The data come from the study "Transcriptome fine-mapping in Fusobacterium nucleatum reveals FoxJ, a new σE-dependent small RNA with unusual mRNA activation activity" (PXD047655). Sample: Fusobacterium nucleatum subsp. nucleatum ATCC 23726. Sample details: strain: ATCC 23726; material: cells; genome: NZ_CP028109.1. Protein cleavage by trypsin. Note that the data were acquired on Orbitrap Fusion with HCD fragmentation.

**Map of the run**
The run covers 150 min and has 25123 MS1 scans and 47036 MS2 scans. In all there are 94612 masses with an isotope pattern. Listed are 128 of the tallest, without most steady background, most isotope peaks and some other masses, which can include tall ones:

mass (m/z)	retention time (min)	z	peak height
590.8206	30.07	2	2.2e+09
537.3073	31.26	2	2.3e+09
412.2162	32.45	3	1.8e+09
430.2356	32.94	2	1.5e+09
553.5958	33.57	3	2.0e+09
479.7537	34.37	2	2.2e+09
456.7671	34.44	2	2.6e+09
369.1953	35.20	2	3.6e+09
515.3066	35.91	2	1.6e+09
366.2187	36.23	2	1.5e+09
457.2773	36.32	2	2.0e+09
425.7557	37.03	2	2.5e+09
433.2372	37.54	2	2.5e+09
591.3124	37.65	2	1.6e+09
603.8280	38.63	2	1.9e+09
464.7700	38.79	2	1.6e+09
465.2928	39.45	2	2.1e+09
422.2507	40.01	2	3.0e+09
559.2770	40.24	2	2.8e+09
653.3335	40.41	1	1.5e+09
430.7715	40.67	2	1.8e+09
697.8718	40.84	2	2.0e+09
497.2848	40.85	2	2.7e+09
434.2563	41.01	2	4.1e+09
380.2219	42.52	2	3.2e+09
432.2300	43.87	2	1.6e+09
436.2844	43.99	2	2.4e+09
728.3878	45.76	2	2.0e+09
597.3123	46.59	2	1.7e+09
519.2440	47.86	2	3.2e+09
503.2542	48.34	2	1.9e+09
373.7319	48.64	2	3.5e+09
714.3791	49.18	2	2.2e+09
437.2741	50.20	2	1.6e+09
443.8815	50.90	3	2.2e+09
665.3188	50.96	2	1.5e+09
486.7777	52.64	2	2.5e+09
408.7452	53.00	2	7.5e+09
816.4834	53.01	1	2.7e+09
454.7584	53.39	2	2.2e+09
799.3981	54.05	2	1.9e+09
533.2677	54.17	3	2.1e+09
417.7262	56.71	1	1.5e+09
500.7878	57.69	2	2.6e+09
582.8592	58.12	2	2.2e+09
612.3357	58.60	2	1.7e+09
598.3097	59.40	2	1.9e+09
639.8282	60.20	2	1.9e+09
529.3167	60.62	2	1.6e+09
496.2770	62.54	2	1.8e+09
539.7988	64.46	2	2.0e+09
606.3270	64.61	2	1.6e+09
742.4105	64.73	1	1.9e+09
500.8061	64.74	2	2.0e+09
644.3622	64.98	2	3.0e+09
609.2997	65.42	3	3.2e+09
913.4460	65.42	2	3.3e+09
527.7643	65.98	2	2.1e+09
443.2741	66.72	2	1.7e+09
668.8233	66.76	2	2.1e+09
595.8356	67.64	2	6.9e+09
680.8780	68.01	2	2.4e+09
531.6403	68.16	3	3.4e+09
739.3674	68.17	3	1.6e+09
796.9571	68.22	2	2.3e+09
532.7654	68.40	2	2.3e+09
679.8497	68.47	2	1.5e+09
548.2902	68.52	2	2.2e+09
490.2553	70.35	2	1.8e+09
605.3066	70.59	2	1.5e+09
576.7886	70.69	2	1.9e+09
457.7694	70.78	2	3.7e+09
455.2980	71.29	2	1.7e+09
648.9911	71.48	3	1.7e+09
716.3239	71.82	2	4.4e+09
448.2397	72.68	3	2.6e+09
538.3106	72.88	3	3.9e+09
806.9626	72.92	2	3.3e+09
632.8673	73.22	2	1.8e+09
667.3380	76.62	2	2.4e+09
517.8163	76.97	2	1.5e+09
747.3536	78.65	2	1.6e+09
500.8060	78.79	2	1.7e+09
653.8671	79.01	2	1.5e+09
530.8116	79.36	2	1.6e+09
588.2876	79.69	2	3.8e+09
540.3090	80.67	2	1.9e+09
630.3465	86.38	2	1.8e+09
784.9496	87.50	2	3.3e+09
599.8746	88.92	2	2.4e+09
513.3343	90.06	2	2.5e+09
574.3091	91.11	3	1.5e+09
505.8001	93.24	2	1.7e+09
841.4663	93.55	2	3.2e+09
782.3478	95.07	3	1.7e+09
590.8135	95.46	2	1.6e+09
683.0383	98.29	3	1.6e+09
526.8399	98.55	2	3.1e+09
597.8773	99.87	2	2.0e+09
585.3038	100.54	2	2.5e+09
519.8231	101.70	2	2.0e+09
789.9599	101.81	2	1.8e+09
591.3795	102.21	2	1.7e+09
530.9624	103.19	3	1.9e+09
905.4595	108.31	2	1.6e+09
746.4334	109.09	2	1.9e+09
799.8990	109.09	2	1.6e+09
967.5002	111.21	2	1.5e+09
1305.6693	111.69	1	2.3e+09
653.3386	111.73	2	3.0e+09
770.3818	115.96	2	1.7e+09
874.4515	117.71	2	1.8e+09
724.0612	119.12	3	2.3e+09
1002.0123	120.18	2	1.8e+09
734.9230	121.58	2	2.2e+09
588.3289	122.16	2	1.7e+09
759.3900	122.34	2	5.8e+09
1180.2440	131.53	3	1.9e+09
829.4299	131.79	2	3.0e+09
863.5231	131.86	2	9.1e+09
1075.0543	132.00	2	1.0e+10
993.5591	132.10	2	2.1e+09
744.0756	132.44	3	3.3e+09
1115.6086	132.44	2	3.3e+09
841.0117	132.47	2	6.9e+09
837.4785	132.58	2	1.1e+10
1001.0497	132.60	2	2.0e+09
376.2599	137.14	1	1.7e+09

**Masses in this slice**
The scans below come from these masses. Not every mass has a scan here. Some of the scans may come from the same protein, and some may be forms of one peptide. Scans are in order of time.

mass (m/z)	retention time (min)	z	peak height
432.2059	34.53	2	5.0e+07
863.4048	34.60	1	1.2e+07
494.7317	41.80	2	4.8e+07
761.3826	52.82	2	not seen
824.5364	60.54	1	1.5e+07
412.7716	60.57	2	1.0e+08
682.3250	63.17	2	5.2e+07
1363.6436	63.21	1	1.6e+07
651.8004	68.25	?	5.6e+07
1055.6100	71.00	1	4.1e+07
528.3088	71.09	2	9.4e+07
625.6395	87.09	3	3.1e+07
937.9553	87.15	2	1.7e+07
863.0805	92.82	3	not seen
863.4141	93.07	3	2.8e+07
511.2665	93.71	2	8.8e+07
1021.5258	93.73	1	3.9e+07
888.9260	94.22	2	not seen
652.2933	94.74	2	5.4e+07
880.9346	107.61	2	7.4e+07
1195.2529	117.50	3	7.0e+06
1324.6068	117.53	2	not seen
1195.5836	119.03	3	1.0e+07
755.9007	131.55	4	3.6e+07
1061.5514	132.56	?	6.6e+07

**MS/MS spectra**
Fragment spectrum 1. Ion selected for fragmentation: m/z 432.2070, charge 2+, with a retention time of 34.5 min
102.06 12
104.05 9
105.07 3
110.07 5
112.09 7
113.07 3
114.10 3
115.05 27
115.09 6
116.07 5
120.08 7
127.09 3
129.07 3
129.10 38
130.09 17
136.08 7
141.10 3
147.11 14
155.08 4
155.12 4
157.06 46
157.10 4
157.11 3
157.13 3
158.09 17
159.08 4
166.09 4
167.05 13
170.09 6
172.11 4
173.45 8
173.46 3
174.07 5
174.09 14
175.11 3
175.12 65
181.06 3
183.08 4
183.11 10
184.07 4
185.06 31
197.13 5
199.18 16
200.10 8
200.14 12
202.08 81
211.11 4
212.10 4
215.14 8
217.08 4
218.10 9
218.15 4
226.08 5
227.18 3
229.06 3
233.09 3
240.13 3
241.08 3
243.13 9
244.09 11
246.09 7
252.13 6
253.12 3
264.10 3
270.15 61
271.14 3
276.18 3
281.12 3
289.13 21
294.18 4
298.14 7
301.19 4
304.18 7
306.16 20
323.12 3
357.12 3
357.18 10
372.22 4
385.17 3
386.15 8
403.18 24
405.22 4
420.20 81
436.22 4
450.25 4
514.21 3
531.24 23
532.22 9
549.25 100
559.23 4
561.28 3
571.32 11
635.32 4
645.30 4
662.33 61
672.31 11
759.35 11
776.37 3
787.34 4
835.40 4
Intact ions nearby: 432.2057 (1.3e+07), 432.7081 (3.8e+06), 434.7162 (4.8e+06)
ID: SNIENMR
Estimated probability: 0.99
Protein: Leucine--tRNA ligase (leuS, Q8RIQ3)
Matched peaks: 175.12 y1+, 306.16 y2+, 420.20 y3+, 549.25 y4+, 662.33 y5+, 776.37 y6+, 202.08 b2+, 157.11 y1-H2O+, 158.09 y1-NH3+, 289.13 y2-NH3+, 403.18 y3-NH3+, 531.24 y4-H2O+, 532.22 y4-NH3+, 645.30 y5-NH3+, 759.35 y6-NH3+, 184.07 b2-H2O+, 185.06 b2-NH3+, 298.14 b3-NH3+, 174.09 a2+, 215.14 internal-IE-CO, 218.10 internal-NM-CO, 226.08 internal-EN-H2O, 243.13 internal-IE, 244.09 internal-EN, 246.09 internal-NM, 357.18 internal-NIE, 102.06 immonium E, 104.05 immonium M, 112.09 immonium R-NH3

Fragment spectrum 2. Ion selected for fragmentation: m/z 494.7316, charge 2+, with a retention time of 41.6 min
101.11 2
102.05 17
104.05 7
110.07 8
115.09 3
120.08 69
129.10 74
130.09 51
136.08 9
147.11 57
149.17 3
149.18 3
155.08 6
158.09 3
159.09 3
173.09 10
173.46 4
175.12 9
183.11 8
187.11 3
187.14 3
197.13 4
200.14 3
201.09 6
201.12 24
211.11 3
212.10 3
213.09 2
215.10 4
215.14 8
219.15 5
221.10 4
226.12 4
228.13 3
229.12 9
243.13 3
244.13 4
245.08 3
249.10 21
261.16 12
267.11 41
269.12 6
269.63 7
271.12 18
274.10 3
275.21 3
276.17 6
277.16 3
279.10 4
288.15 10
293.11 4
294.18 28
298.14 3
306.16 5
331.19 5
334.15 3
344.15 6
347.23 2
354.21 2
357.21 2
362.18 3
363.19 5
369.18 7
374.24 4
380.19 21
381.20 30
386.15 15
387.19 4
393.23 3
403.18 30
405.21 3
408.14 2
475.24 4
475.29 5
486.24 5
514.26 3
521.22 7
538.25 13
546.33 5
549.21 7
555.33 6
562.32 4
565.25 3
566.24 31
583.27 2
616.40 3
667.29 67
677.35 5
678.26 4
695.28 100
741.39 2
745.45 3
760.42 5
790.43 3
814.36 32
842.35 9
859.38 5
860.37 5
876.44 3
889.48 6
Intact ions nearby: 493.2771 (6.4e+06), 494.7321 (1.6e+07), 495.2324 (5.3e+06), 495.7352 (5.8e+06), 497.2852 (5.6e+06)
ID: MRDYEFK
Estimated probability: 0.99
Protein: Leucine--tRNA ligase (leuS, Q8RIQ3)
Matched peaks: 147.11 y1+, 294.18 y2+, 288.15 b2+, 403.18 b3+, 566.24 b4+, 695.28 b5+, 842.35 b6+, 129.10 y1-H2O+, 130.09 y1-NH3+, 276.17 y2-H2O+, 277.16 y2-NH3+, 405.21 y3-H2O+, 271.12 b2-NH3+, 386.15 b3-NH3+, 549.21 b4-NH3+, 678.26 b5-NH3+, 538.25 a4+, 667.29 a5+, 814.36 a6+, 279.10 internal-DY, 293.11 internal-YE, 408.14 internal-DYE, 101.11 immonium K, 102.05 immonium E, 104.05 immonium M, 120.08 immonium F, 136.08 immonium Y

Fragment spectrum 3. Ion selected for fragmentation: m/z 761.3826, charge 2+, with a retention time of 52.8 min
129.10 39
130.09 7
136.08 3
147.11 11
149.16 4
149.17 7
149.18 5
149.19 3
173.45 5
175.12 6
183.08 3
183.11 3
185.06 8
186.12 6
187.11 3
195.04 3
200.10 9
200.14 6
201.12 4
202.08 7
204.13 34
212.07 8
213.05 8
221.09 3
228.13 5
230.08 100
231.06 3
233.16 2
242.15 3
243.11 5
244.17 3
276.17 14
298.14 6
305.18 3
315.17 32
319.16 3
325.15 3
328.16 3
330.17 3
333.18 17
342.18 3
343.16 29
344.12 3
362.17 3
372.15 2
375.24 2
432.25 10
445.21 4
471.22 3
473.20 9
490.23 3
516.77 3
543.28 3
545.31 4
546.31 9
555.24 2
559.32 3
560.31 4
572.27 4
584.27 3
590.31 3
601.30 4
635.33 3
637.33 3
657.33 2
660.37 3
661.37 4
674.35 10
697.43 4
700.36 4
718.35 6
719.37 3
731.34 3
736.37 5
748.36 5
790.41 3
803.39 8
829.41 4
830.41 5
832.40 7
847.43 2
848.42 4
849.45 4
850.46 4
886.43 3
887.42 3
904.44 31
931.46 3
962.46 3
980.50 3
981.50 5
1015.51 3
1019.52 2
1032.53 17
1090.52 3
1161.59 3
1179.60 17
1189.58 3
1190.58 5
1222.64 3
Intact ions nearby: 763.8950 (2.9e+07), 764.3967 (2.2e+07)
ID: DNIFKTENQVEGK
Estimated probability: 0.99
Protein: Leucine--tRNA ligase (leuS, Q8RIQ3)
Matched peaks: 147.11 y1+, 204.13 y2+, 333.18 y3+, 432.25 y4+, 560.31 y5+, 674.35 y6+, 803.39 y7+, 904.44 y8+, 1032.53 y9+, 516.77 y9++, 1179.60 y10+, 590.31 y10++, 230.08 b2+, 343.16 b3+, 490.23 b4+, 719.37 b6+, 848.42 b7+, 962.46 b8+, 1090.52 b9+, 1189.58 b10+, 129.10 y1-H2O+, 130.09 y1-NH3+, 186.12 y2-H2O+, 187.11 y2-NH3+, 543.28 y5-NH3+, 657.33 y6-NH3+, 886.43 y8-H2O+, 887.42 y8-NH3+, 1015.51 y9-NH3+, 1161.59 y10-H2O+, 212.07 b2-H2O+, 213.05 b2-NH3+, 325.15 b3-H2O+, 473.20 b4-NH3+, 601.30 b5-NH3+, 830.41 b7-H2O+, 202.08 a2+, 315.17 a3+, 200.14 internal-NI-CO, 228.13 internal-NI, 243.11 internal-NQ, 276.17 internal-FK, 342.18 internal-NQV, 372.15 internal-ENQ, 471.22 internal-ENQV, 1190.58 b10+ 13C

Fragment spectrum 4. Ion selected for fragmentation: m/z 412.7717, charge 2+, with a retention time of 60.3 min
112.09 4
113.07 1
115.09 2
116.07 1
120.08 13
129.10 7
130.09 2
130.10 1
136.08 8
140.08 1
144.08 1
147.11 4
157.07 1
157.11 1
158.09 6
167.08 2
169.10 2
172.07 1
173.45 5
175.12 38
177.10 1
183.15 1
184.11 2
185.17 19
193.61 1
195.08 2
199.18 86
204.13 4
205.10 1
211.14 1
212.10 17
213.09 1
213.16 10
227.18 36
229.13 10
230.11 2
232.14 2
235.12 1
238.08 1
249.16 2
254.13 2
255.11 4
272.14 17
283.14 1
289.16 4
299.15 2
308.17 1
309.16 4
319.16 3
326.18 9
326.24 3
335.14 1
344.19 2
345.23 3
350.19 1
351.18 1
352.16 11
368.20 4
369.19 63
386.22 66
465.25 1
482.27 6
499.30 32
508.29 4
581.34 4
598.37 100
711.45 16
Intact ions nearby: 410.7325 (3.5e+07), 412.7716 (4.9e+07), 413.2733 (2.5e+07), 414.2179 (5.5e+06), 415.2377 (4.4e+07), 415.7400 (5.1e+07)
ID: IIVIPNR
Estimated probability: 0.99
Protein: a variant or close relative of Leucine--tRNA ligase (leuS, Q8RIQ3)
Matched peaks: 175.12 y1+, 289.16 y2+, 386.22 y3+, 499.30 y4+, 598.37 y5+, 711.45 y6+, 227.18 b2+, 326.24 b3+, 157.11 y1-H2O+, 158.09 y1-NH3+, 272.14 y2-NH3+, 368.20 y3-H2O+, 369.19 y3-NH3+, 482.27 y4-NH3+, 581.34 y5-NH3+, 199.18 a2+, 183.15 internal-IP-CO, 184.11 internal-PN-CO, 185.17 internal-IV-CO, 211.14 internal-IP, 212.10 internal-PN, 213.16 internal-IV, 112.09 immonium R-NH3

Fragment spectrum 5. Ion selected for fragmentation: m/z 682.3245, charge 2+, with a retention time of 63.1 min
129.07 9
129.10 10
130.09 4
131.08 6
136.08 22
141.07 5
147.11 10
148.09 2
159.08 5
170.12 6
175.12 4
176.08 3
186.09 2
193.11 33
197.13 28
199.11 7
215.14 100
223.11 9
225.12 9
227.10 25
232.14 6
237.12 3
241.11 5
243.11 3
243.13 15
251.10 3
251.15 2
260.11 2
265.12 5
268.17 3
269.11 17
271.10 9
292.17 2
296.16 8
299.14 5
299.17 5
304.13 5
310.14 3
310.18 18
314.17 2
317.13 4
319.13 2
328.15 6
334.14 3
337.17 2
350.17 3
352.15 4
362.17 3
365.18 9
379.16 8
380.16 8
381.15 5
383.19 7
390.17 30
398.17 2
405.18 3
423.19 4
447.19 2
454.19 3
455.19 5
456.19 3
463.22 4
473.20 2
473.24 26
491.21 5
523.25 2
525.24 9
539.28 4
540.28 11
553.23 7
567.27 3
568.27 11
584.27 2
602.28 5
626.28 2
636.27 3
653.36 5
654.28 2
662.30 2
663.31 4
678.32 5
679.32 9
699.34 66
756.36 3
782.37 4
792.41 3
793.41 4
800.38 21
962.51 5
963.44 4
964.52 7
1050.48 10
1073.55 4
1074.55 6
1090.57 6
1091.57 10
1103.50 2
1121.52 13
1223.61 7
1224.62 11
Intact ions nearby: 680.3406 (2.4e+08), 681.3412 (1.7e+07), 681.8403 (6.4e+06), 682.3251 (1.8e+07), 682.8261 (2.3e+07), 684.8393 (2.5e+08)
ID: EIASYTPEYYK
Estimated probability: 0.99
Protein: Leucine--tRNA ligase (leuS, Q8RIQ3)
Matched peaks: 147.11 y1+, 310.18 y2+, 473.24 y3+, 602.28 y4+, 699.34 y5+, 350.17 y5++, 800.38 y6+, 963.44 y7+, 1050.48 y8+, 1121.52 y9+, 243.13 b2+, 314.17 b3+, 129.10 y1-H2O+, 130.09 y1-NH3+, 292.17 y2-H2O+, 584.27 y4-H2O+, 782.37 y6-H2O+, 1103.50 y9-H2O+, 225.12 b2-H2O+, 296.16 b3-H2O+, 383.19 b4-H2O+, 215.14 a2+, 131.08 internal-AS-CO, 141.07 internal-AS-H2O, 159.08 internal-AS, 199.11 internal-TP, 223.11 internal-SY-CO, 227.10 internal-PE, 237.12 internal-YT-CO, 251.10 internal-SY, 265.12 internal-YT, 310.14 internal-TPE-H2O, 328.15 internal-TPE, 334.14 internal-SYT-H2O, 352.15 internal-SYT, 362.17 internal-YTP, 390.17 internal-PEY, 423.19 internal-ASYT, 491.21 internal-YTPE, 553.23 internal-PEYY, 136.08 immonium Y

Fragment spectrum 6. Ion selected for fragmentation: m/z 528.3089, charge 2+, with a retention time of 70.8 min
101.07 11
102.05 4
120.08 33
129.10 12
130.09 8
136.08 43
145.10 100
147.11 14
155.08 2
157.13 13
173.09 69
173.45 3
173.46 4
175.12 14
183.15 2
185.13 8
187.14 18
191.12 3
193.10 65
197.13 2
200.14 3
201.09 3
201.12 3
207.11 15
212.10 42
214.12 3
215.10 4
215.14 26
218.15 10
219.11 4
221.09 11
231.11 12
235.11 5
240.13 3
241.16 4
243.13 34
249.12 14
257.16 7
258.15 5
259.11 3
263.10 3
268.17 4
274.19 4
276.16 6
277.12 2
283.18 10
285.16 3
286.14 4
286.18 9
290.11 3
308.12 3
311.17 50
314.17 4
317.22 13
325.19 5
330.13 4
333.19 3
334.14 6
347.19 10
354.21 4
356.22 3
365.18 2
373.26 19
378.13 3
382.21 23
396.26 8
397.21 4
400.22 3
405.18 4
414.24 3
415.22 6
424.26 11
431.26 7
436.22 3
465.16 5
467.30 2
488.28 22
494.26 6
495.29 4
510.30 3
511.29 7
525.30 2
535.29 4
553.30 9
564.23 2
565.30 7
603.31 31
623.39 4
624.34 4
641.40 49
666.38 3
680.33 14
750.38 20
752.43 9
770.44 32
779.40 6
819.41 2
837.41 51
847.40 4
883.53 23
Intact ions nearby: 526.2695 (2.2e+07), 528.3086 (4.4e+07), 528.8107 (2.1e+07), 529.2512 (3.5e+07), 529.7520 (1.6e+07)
ID: TALELPNVAK
Estimated probability: 0.99
Protein: a variant or close relative of Leucine--tRNA ligase (leuS, Q8RIQ3)
Matched peaks: 147.11 y1+, 218.15 y2+, 317.22 y3+, 431.26 y4+, 641.40 y6+, 770.44 y7+, 883.53 y8+, 173.09 b2+, 286.18 b3+, 415.22 b4+, 129.10 y1-H2O+, 130.09 y1-NH3+, 200.14 y2-H2O+, 201.12 y2-NH3+, 414.24 y4-NH3+, 511.29 y5-NH3+, 752.43 y7-H2O+, 155.08 b2-H2O+, 268.17 b3-H2O+, 397.21 b4-H2O+, 145.10 a2+, 285.16 internal-NVA, 311.17 internal-PNV, 314.17 internal-ALE, 325.19 internal-LPN, 356.22 internal-LEL, 382.21 internal-PNVA, 424.26 internal-LPNV, 102.05 immonium E
Looks chimeric with: GYSFDDVVR [z=2] - 175.12 y1+, 221.09 b2+, 274.19 y2+, 308.12 b3+, 373.26 y3+, 488.28 y4+, 603.31 y5+, 750.38 y6+, 837.41 y7+

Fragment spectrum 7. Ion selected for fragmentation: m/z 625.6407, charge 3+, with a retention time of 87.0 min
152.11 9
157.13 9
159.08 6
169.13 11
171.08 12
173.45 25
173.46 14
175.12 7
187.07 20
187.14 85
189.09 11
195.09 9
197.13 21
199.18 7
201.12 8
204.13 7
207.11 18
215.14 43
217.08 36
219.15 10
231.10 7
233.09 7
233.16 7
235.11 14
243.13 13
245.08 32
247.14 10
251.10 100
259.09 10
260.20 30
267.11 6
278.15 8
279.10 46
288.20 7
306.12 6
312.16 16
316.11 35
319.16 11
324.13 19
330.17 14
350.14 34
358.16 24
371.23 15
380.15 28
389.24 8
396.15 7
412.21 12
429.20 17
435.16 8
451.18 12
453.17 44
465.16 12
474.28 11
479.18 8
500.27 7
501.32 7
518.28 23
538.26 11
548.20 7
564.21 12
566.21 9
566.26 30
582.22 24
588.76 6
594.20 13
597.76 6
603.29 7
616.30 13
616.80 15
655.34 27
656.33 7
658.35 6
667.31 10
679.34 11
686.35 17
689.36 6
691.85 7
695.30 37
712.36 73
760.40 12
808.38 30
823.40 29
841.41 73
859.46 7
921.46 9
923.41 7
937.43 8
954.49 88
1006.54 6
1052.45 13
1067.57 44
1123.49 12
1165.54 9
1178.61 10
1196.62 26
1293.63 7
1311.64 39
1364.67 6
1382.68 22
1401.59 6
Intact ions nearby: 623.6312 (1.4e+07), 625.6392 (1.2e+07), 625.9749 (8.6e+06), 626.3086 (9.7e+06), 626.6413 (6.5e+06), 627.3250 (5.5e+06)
ID: ITDYADELLEGHEEIK
Estimated probability: 0.99
Protein: Leucine--tRNA ligase (leuS, Q8RIQ3)
Matched peaks: 260.20 y2+, 389.24 y3+, 518.28 y4+, 655.34 y5+, 712.36 y6+, 841.41 y7+, 954.49 y8+, 1067.57 y9+, 1196.62 y10+, 1311.64 y11+, 1382.68 y12+, 691.85 y12++, 215.14 b2+, 330.17 b3+, 371.23 y3-H2O+, 500.27 y4-H2O+, 823.40 y7-H2O+, 1178.61 y10-H2O+, 1293.63 y11-H2O+, 1364.67 y12-H2O+, 197.13 b2-H2O+, 312.16 b3-H2O+, 187.14 a2+, 306.12 internal-EGH-H2O, 316.11 internal-ADE, 324.13 internal-EGH, 350.14 internal-DYA, 358.16 internal-DEL, 380.15 internal-TDY, 396.15 internal-HEE, 429.20 internal-ADEL, 451.18 internal-TDYA, 453.17 internal-EGHE, 465.16 internal-DYAD, 479.18 internal-YADE

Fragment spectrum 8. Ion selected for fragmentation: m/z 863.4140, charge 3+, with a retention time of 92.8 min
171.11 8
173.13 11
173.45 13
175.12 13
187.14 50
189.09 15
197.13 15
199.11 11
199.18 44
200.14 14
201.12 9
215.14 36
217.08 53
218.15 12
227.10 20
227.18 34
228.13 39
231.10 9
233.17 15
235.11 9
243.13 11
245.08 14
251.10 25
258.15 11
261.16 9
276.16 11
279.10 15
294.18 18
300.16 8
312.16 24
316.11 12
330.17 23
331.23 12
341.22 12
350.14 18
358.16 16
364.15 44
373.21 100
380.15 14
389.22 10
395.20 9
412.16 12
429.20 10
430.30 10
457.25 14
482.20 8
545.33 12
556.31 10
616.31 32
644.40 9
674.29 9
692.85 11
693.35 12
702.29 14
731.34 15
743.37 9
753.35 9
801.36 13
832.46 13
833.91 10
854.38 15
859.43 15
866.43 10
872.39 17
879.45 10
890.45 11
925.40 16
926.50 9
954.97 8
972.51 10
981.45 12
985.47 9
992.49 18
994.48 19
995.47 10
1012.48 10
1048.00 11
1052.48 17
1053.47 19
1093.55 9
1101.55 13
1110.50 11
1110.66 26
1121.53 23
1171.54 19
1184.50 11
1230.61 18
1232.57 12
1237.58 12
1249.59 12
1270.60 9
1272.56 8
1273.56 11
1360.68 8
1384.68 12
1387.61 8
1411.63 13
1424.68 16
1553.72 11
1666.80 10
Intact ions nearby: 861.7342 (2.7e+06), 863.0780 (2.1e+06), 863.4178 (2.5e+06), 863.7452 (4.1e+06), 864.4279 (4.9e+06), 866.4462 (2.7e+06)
ID: ITDYADELLEGHEEIKDGWPEK isolated at M+1
Estimated probability: 0.99
Protein: Leucine--tRNA ligase (leuS, Q8RIQ3)
Matched peaks: 276.16 y2+, 373.21 y3+, 616.31 y5+, 731.34 y6+, 859.43 y7+, 972.51 y8+, 1101.55 y9+, 1424.68 y12+, 1553.72 y13+, 1666.80 y14+, 833.91 y14++, 890.45 y15++, 954.97 y16++, 1012.48 y17++, 1048.00 y18++, 753.35 y19+++, 1237.58 y21++, 215.14 b2+, 330.17 b3+, 258.15 y2-H2O+, 197.13 b2-H2O+, 312.16 b3-H2O+, 187.14 a2+, 300.16 internal-LEG, 316.11 internal-ADE, 350.14 internal-DYA, 358.16 internal-DEL, 380.15 internal-TDY, 429.20 internal-ADEL

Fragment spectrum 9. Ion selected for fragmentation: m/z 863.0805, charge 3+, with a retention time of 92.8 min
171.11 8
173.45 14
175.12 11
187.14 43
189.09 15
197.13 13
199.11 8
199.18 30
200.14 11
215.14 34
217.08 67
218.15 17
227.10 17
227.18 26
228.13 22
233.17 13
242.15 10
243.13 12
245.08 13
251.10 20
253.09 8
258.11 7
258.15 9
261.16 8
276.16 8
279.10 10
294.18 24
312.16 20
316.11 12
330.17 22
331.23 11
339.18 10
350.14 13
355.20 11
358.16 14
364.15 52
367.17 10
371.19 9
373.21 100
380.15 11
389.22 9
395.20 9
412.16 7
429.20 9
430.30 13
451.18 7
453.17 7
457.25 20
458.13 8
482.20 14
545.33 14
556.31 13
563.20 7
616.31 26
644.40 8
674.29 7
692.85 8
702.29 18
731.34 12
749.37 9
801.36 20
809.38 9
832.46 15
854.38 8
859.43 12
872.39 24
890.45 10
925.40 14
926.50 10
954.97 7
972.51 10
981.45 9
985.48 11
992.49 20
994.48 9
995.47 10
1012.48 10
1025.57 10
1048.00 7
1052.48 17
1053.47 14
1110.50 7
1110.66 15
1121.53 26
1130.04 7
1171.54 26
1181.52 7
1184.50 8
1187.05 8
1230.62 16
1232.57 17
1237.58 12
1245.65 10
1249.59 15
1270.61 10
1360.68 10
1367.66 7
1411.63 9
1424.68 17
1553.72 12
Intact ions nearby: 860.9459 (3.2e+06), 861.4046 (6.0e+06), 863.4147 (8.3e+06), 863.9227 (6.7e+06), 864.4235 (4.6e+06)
Compared with scan 7, this peptide measures about 712.32 Da heavier. Recurring here: scan 7's b2+ and b3+. Shifted by that mass, divided by the ion's charge: scan 7's y2+ to 972.51 (y8+ here), y5+ to 1367.66 (y11+ here), y6+ to 1424.68 (y12+ here), y7+ to 1553.72 (y13+ here), y12++ to 1048.00 (y18++ here).
ID: ITDYADELLEGHEEIKDGWPEK
Estimated probability: 0.99
Protein: Leucine--tRNA ligase (leuS, Q8RIQ3)
Matched peaks: 276.16 y2+, 373.21 y3+, 616.31 y5+, 731.34 y6+, 859.43 y7+, 972.51 y8+, 1367.66 y11+, 1424.68 y12+, 1553.72 y13+, 890.45 y15++, 954.97 y16++, 1012.48 y17++, 1048.00 y18++, 1187.05 y20++, 1237.58 y21++, 215.14 b2+, 330.17 b3+, 258.15 y2-H2O+, 355.20 y3-H2O+, 197.13 b2-H2O+, 312.16 b3-H2O+, 187.14 a2+, 316.11 internal-ADE, 350.14 internal-DYA, 358.16 internal-DEL, 380.15 internal-TDY, 429.20 internal-ADEL, 451.18 internal-TDYA, 453.17 internal-EGHE
Looks chimeric with: TGAHDGYVALADVYFK [z=2] - 294.18 y2+, 367.17 b4+, 457.25 y3+, 482.20 b5+, 556.31 y4+, 702.29 b7+, 801.36 b8+, 872.39 b9+, 926.50 y8+, 985.48 b10+, 1025.57 y9+, 1171.54 b12+, 1245.65 y11+, 1270.61 b13+, 1360.68 y12+

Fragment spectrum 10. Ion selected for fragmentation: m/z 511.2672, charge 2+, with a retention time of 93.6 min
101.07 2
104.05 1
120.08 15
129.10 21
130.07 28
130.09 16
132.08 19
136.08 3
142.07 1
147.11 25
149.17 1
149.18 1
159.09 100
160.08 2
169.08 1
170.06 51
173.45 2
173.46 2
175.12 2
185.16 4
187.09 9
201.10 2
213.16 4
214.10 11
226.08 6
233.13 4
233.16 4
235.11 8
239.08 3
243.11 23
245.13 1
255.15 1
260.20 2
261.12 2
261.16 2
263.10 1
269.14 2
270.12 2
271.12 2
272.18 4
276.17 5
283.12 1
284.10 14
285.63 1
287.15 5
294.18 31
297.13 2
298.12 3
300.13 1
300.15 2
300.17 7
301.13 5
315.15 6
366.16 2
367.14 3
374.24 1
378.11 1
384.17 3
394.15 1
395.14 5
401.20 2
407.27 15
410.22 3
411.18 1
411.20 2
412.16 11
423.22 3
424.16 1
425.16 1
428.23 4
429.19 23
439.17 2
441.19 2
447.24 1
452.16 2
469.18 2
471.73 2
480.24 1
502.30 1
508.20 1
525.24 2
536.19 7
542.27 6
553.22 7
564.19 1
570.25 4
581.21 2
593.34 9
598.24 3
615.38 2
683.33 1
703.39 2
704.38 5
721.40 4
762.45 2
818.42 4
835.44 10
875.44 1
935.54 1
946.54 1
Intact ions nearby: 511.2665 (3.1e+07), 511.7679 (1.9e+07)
ID: WNQWLFK
Estimated probability: 0.99
Protein: Leucine--tRNA ligase (leuS, Q8RIQ3)
Matched peaks: 147.11 y1+, 294.18 y2+, 407.27 y3+, 593.34 y4+, 721.40 y5+, 835.44 y6+, 301.13 b2+, 429.19 b3+, 129.10 y1-H2O+, 130.09 y1-NH3+, 276.17 y2-H2O+, 704.38 y5-NH3+, 818.42 y6-NH3+, 283.12 b2-H2O+, 284.10 b2-NH3+, 411.18 b3-H2O+, 412.16 b3-NH3+, 598.24 b4-NH3+, 401.20 a3+, 233.16 internal-LF-CO, 243.11 internal-NQ, 261.16 internal-LF, 272.18 internal-WL-CO, 287.15 internal-QW-CO, 300.17 internal-WL, 315.15 internal-QW, 428.23 internal-QWL, 447.24 internal-WLF, 542.27 internal-NQWL, 101.07 immonium Q, 120.08 immonium F, 159.09 immonium W

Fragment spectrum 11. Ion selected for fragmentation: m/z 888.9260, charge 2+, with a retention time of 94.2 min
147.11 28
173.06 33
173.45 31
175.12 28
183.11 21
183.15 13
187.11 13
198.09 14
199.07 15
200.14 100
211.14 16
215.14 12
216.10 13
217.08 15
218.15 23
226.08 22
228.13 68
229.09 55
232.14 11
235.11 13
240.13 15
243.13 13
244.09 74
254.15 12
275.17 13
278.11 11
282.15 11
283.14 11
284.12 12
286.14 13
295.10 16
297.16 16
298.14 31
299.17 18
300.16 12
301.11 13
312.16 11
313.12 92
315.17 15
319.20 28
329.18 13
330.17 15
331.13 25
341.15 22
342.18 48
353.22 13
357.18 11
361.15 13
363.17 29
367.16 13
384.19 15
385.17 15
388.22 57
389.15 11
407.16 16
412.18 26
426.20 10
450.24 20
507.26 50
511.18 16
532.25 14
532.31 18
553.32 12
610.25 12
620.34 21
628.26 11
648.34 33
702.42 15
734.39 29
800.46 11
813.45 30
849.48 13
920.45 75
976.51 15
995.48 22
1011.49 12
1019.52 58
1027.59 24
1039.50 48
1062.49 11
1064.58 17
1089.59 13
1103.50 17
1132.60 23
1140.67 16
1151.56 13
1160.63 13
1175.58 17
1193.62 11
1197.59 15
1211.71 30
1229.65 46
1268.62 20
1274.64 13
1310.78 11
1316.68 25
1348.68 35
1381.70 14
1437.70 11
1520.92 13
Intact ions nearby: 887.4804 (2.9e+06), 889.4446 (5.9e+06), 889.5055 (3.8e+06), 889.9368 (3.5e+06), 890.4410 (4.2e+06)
ID: ENYYVLSM[Oxidation]LPYPSGK
Estimated probability: 0.90
Protein: Leucine--tRNA ligase (leuS, Q8RIQ3)
Matched peaks: 147.11 y1+, 388.22 y4+, 648.34 y6+, 244.09 b2+, 407.16 b3+, 187.11 y2-NH3+, 226.08 b2-H2O+, 389.15 b3-H2O+, 216.10 a2+
Looks chimeric with: DGASVSEIVGENLGMTAK [z=2] - 173.06 b2+, 218.15 y2+, 319.20 y3+, 331.13 b4+, 450.24 y4+, 507.26 y5+, 620.34 y6+, 734.39 y7+, 920.45 y9+, 1019.52 y10+, 1132.60 y11+, 1348.68 y13+

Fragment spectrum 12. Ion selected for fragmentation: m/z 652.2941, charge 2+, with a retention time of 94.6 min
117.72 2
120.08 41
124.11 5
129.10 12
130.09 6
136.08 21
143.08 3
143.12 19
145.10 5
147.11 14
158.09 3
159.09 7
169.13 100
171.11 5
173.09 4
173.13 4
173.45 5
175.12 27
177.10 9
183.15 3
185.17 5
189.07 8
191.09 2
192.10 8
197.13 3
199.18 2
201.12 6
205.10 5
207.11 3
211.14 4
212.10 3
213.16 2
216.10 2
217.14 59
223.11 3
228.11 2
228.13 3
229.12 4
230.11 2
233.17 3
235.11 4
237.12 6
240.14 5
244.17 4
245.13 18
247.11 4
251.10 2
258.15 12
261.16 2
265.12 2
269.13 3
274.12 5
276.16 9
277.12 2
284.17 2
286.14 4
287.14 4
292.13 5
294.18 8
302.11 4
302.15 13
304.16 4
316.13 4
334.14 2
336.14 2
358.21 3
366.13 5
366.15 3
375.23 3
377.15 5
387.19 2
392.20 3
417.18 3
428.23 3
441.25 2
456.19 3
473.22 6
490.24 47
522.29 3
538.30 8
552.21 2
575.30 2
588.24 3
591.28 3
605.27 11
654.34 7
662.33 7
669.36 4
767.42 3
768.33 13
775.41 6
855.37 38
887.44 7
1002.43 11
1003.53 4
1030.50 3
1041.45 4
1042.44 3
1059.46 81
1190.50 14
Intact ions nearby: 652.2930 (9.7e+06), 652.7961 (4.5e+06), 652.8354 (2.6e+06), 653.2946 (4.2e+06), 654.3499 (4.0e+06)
ID: LMGFSYDWER
Estimated probability: 0.99
Protein: Leucine--tRNA ligase (leuS, Q8RIQ3)
Matched peaks: 175.12 y1+, 304.16 y2+, 490.24 y3+, 605.27 y4+, 768.33 y5+, 855.37 y6+, 1002.43 y7+, 1059.46 y8+, 1190.50 y9+, 245.13 b2+, 302.15 b3+, 158.09 y1-NH3+, 287.14 y2-NH3+, 473.22 y3-NH3+, 588.24 y4-NH3+, 1041.45 y8-H2O+, 1042.44 y8-NH3+, 217.14 a2+, 177.10 internal-GF-CO, 205.10 internal-GF, 207.11 internal-FS-CO, 223.11 internal-SY-CO, 235.11 internal-FS, 251.10 internal-SY, 274.12 internal-DW-CO, 292.13 internal-GFS, 302.11 internal-DW, 316.13 internal-WE, 336.14 internal-MGF, 366.13 internal-SYD, 552.21 internal-SYDW, 120.08 immonium F, 136.08 immonium Y, 159.09 immonium W
Looks chimeric with: MGIDLLSFSGHK [z=2] - 147.11 y1+, 189.07 b2+, 284.17 y2+, 417.18 b4+, 428.23 y4+, 575.30 y5+, 662.33 y6+, 775.41 y7+, 1003.53 y9+

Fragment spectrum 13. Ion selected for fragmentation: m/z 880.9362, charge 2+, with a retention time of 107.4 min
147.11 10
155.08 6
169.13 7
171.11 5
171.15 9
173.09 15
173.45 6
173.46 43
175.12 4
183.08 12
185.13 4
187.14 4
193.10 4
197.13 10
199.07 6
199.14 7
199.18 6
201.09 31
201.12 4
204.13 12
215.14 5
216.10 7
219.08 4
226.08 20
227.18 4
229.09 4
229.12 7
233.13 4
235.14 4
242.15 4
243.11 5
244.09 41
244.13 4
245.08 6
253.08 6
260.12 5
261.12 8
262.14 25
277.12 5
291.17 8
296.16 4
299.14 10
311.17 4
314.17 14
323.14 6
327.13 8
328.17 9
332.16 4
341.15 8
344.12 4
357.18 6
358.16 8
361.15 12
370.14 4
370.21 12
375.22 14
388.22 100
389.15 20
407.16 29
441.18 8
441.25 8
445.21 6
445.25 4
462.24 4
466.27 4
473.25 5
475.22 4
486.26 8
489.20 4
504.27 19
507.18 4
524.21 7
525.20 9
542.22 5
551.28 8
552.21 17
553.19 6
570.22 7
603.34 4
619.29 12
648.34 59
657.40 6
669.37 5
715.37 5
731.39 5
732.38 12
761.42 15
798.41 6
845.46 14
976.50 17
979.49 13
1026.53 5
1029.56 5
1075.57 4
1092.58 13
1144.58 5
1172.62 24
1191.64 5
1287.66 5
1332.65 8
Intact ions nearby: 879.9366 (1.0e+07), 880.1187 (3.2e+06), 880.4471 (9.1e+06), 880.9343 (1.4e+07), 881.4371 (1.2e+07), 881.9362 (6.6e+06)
Relative to scan 11, this peptide measures about 15.98 Da lighter. Recurring here: scan 11's b2+, b3+, y1+, y4+ and y6+.
ID: ENYYVLSMLPYPSGK
Estimated probability: 0.99
Protein: Leucine--tRNA ligase (leuS, Q8RIQ3)
Matched peaks: 147.11 y1+, 204.13 y2+, 291.17 y3+, 388.22 y4+, 551.28 y5+, 648.34 y6+, 761.42 y7+, 979.49 y9+, 1092.58 y10+, 1191.64 y11+, 244.09 b2+, 407.16 b3+, 570.22 b4+, 370.21 y4-H2O+, 226.08 b2-H2O+, 389.15 b3-H2O+, 552.21 b4-H2O+, 553.19 b4-NH3+, 216.10 a2+, 542.22 a4+, 332.16 internal-LSM, 441.18 internal-NYY, 445.21 internal-PYPS, 445.25 internal-LSML
Looks chimeric with: EALLGMDALNQVEIDK [z=2] - 201.09 b2+, 262.14 y2+, 314.17 b3+, 375.22 y3+, 504.27 y4+, 603.34 y5+, 731.39 y6+, 1029.56 y9+, 1144.58 y10+, 1332.65 y12+

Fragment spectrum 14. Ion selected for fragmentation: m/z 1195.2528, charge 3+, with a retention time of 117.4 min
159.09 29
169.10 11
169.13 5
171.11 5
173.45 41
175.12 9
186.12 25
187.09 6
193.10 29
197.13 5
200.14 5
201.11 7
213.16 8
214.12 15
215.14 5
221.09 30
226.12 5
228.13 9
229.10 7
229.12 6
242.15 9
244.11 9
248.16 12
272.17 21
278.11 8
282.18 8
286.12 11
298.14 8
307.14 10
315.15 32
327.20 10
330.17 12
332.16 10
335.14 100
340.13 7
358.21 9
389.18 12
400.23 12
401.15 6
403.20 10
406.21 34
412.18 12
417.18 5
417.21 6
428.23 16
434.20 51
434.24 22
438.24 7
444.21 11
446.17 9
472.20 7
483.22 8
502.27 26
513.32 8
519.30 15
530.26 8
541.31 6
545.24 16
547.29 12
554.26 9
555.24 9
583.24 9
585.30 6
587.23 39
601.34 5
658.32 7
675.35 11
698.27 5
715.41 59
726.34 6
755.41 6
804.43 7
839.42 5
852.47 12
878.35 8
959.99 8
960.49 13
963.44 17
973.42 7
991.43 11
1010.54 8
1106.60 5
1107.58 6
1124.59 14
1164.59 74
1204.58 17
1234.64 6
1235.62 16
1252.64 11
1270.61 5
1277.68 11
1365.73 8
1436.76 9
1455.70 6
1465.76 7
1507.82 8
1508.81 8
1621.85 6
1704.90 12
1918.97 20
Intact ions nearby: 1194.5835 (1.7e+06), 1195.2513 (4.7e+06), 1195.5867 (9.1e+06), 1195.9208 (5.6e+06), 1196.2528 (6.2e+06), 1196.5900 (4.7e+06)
ID: GYNVLQPMGWDSFGLPAENAAIQNGTHPAIWTK
Estimated probability: 0.99
Protein: Leucine--tRNA ligase (leuS, Q8RIQ3)
Matched peaks: 248.16 y2+, 434.24 y3+, 715.41 y6+, 358.21 y6++, 852.47 y7+, 1010.54 y9+, 1124.59 y10+, 1252.64 y11+, 1365.73 y12+, 1436.76 y13+, 1621.85 y15+, 1918.97 y18+, 959.99 y18++, 221.09 b2+, 335.14 b3+, 434.20 b4+, 547.29 b5+, 675.35 b6+, 417.21 y3-NH3+, 601.34 y5-NH3+, 1234.64 y11-H2O+, 1235.62 y11-NH3+, 417.18 b4-NH3+, 530.26 b5-NH3+, 658.32 b6-NH3+, 193.10 a2+, 307.14 a3+, 406.21 a4+, 519.30 a5+, 282.18 internal-LPA, 286.12 internal-PMG, 298.14 internal-PAE, 327.20 internal-NVL, 412.18 internal-PAEN, 446.17 internal-GWDS, 472.20 internal-PMGW, 483.22 internal-PAENA, 554.26 internal-PAENAA, 587.23 internal-PMGWD, 159.09 immonium W, 960.49 y18++ 13C

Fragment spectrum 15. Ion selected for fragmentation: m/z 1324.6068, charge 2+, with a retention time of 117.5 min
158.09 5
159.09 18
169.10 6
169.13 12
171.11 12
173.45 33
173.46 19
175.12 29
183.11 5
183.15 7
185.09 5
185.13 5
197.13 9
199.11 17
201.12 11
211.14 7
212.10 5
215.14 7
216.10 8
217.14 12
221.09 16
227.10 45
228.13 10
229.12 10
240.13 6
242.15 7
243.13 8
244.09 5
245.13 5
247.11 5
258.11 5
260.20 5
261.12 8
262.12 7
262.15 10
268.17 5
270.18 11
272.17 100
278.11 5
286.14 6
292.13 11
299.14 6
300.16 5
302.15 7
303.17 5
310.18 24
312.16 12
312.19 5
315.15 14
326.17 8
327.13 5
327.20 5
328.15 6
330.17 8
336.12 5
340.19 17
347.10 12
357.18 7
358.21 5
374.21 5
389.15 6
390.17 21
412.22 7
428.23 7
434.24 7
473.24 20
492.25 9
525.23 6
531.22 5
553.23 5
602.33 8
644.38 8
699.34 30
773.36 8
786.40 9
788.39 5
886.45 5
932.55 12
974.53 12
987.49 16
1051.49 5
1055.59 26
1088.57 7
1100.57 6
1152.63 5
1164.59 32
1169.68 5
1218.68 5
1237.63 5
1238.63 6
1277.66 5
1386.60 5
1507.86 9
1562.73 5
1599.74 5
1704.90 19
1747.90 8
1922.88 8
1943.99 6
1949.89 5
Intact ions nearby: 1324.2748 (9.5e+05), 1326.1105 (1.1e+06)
Relative to scan 5, the neutral mass is about 1284.56 Da heavier. The peaks in common include that scan's y2+, y3+ and y5+.
ID: LMGFSYDWEREIASYTPEYYK
Estimated probability: 0.90
Protein: Leucine--tRNA ligase (leuS, Q8RIQ3)
Matched peaks: 310.18 y2+, 473.24 y3+, 699.34 y5+, 245.13 b2+, 302.15 b3+, 1949.89 b16+, 217.14 a2+, 159.09 immonium W

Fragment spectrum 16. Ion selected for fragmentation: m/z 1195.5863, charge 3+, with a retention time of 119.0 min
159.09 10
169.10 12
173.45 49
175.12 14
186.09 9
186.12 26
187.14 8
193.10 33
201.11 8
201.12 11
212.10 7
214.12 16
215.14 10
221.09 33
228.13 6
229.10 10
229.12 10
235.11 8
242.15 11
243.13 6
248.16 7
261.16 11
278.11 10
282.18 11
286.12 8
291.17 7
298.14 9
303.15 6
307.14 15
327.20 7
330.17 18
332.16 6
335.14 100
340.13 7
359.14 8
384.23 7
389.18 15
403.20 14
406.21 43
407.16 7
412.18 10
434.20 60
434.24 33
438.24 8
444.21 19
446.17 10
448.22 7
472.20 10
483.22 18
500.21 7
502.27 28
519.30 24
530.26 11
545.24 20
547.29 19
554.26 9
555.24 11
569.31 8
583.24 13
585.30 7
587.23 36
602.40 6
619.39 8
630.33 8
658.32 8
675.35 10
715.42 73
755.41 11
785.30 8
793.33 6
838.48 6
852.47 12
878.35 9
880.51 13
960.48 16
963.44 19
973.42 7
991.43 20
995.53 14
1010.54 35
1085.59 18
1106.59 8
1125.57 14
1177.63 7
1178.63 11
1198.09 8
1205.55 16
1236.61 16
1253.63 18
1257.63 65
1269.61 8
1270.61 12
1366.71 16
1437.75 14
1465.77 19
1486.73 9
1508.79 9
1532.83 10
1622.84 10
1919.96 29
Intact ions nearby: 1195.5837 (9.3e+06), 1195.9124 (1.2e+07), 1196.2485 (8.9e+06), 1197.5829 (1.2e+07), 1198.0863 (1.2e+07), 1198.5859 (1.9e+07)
Against scan 14, this peptide measures about 1.00 Da heavier. Shared peaks include that scan's b4+, b5+, b6+, y2+, y3+, y6+, y7+ and y9+. Shifted by that mass: scan 14's y10+ to 1125.57, y11+ to 1253.63, y12+ to 1366.71, y13+ to 1437.75, y15+ to 1622.84.
ID: GYNVLQPMGWDSFGLPAENAAIQN[Deamidated]GTHPAIWTK
Estimated probability: 0.99
Protein: Leucine--tRNA ligase (leuS, Q8RIQ3)
Matched peaks: 248.16 y2+, 434.24 y3+, 715.42 y6+, 852.47 y7+, 1010.54 y9+, 1125.57 y10+, 1253.63 y11+, 1366.71 y12+, 1437.75 y13+, 1508.79 y14+, 1622.84 y15+, 1919.96 y18+, 960.48 y18++, 221.09 b2+, 335.14 b3+, 434.20 b4+, 547.29 b5+, 675.35 b6+, 1236.61 y11-NH3+, 530.26 b5-NH3+, 658.32 b6-NH3+, 193.10 a2+, 307.14 a3+, 406.21 a4+, 519.30 a5+, 282.18 internal-LPA, 286.12 internal-PMG, 298.14 internal-PAE, 327.20 internal-NVL, 359.14 internal-GWD, 384.23 internal-AAIQ, 407.16 internal-DSFG, 412.18 internal-PAEN, 446.17 internal-GWDS, 472.20 internal-PMGW, 483.22 internal-PAENA, 554.26 internal-PAENAA, 569.31 internal-PAIWT, 587.23 internal-PMGWD, 159.09 immonium W

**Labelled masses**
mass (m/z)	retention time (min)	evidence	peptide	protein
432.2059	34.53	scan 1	SNIENMR	leuS
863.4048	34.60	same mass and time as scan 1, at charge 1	SNIENMR	leuS
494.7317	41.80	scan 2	MRDYEFK	leuS
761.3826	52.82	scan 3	DNIFKTENQVEGK	leuS
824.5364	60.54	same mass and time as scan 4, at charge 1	IIVIPNR	a variant or close relative of leuS
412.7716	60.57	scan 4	IIVIPNR	a variant or close relative of leuS
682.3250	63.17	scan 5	EIASYTPEYYK	leuS
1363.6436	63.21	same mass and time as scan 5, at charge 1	EIASYTPEYYK	leuS
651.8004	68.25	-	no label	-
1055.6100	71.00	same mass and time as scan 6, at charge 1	TALELPNVAK	a variant or close relative of leuS
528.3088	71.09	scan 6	TALELPNVAK	a variant or close relative of leuS
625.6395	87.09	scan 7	ITDYADELLEGHEEIK	leuS
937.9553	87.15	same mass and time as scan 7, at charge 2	ITDYADELLEGHEEIK	leuS
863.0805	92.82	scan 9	ITDYADELLEGHEEIKDGWPEK	leuS
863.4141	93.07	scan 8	ITDYADELLEGHEEIKDGWPEK isolated at M+1	leuS
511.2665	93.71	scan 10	WNQWLFK	leuS
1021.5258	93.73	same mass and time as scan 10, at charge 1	WNQWLFK	leuS
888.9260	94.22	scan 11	ENYYVLSM[Oxidation]LPYPSGK	leuS
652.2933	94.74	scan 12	LMGFSYDWER	leuS
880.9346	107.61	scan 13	ENYYVLSMLPYPSGK	leuS
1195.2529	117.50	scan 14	GYNVLQPMGWDSFGLPAENAAIQNGTHPAIWTK	leuS
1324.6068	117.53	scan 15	LMGFSYDWEREIASYTPEYYK	leuS
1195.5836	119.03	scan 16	GYNVLQPMGWDSFGLPAENAAIQN[Deamidated]GTHPAIWTK	leuS
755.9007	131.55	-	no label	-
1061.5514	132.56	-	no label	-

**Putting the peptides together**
- Scans 1, 2, 3, 4, 5, 6, 7, 8, 9, 10, 11, 12, 13, 14, 15 and 16: 13 peptides of Leucine--tRNA ligase (leuS, Q8RIQ3) or of its close relatives.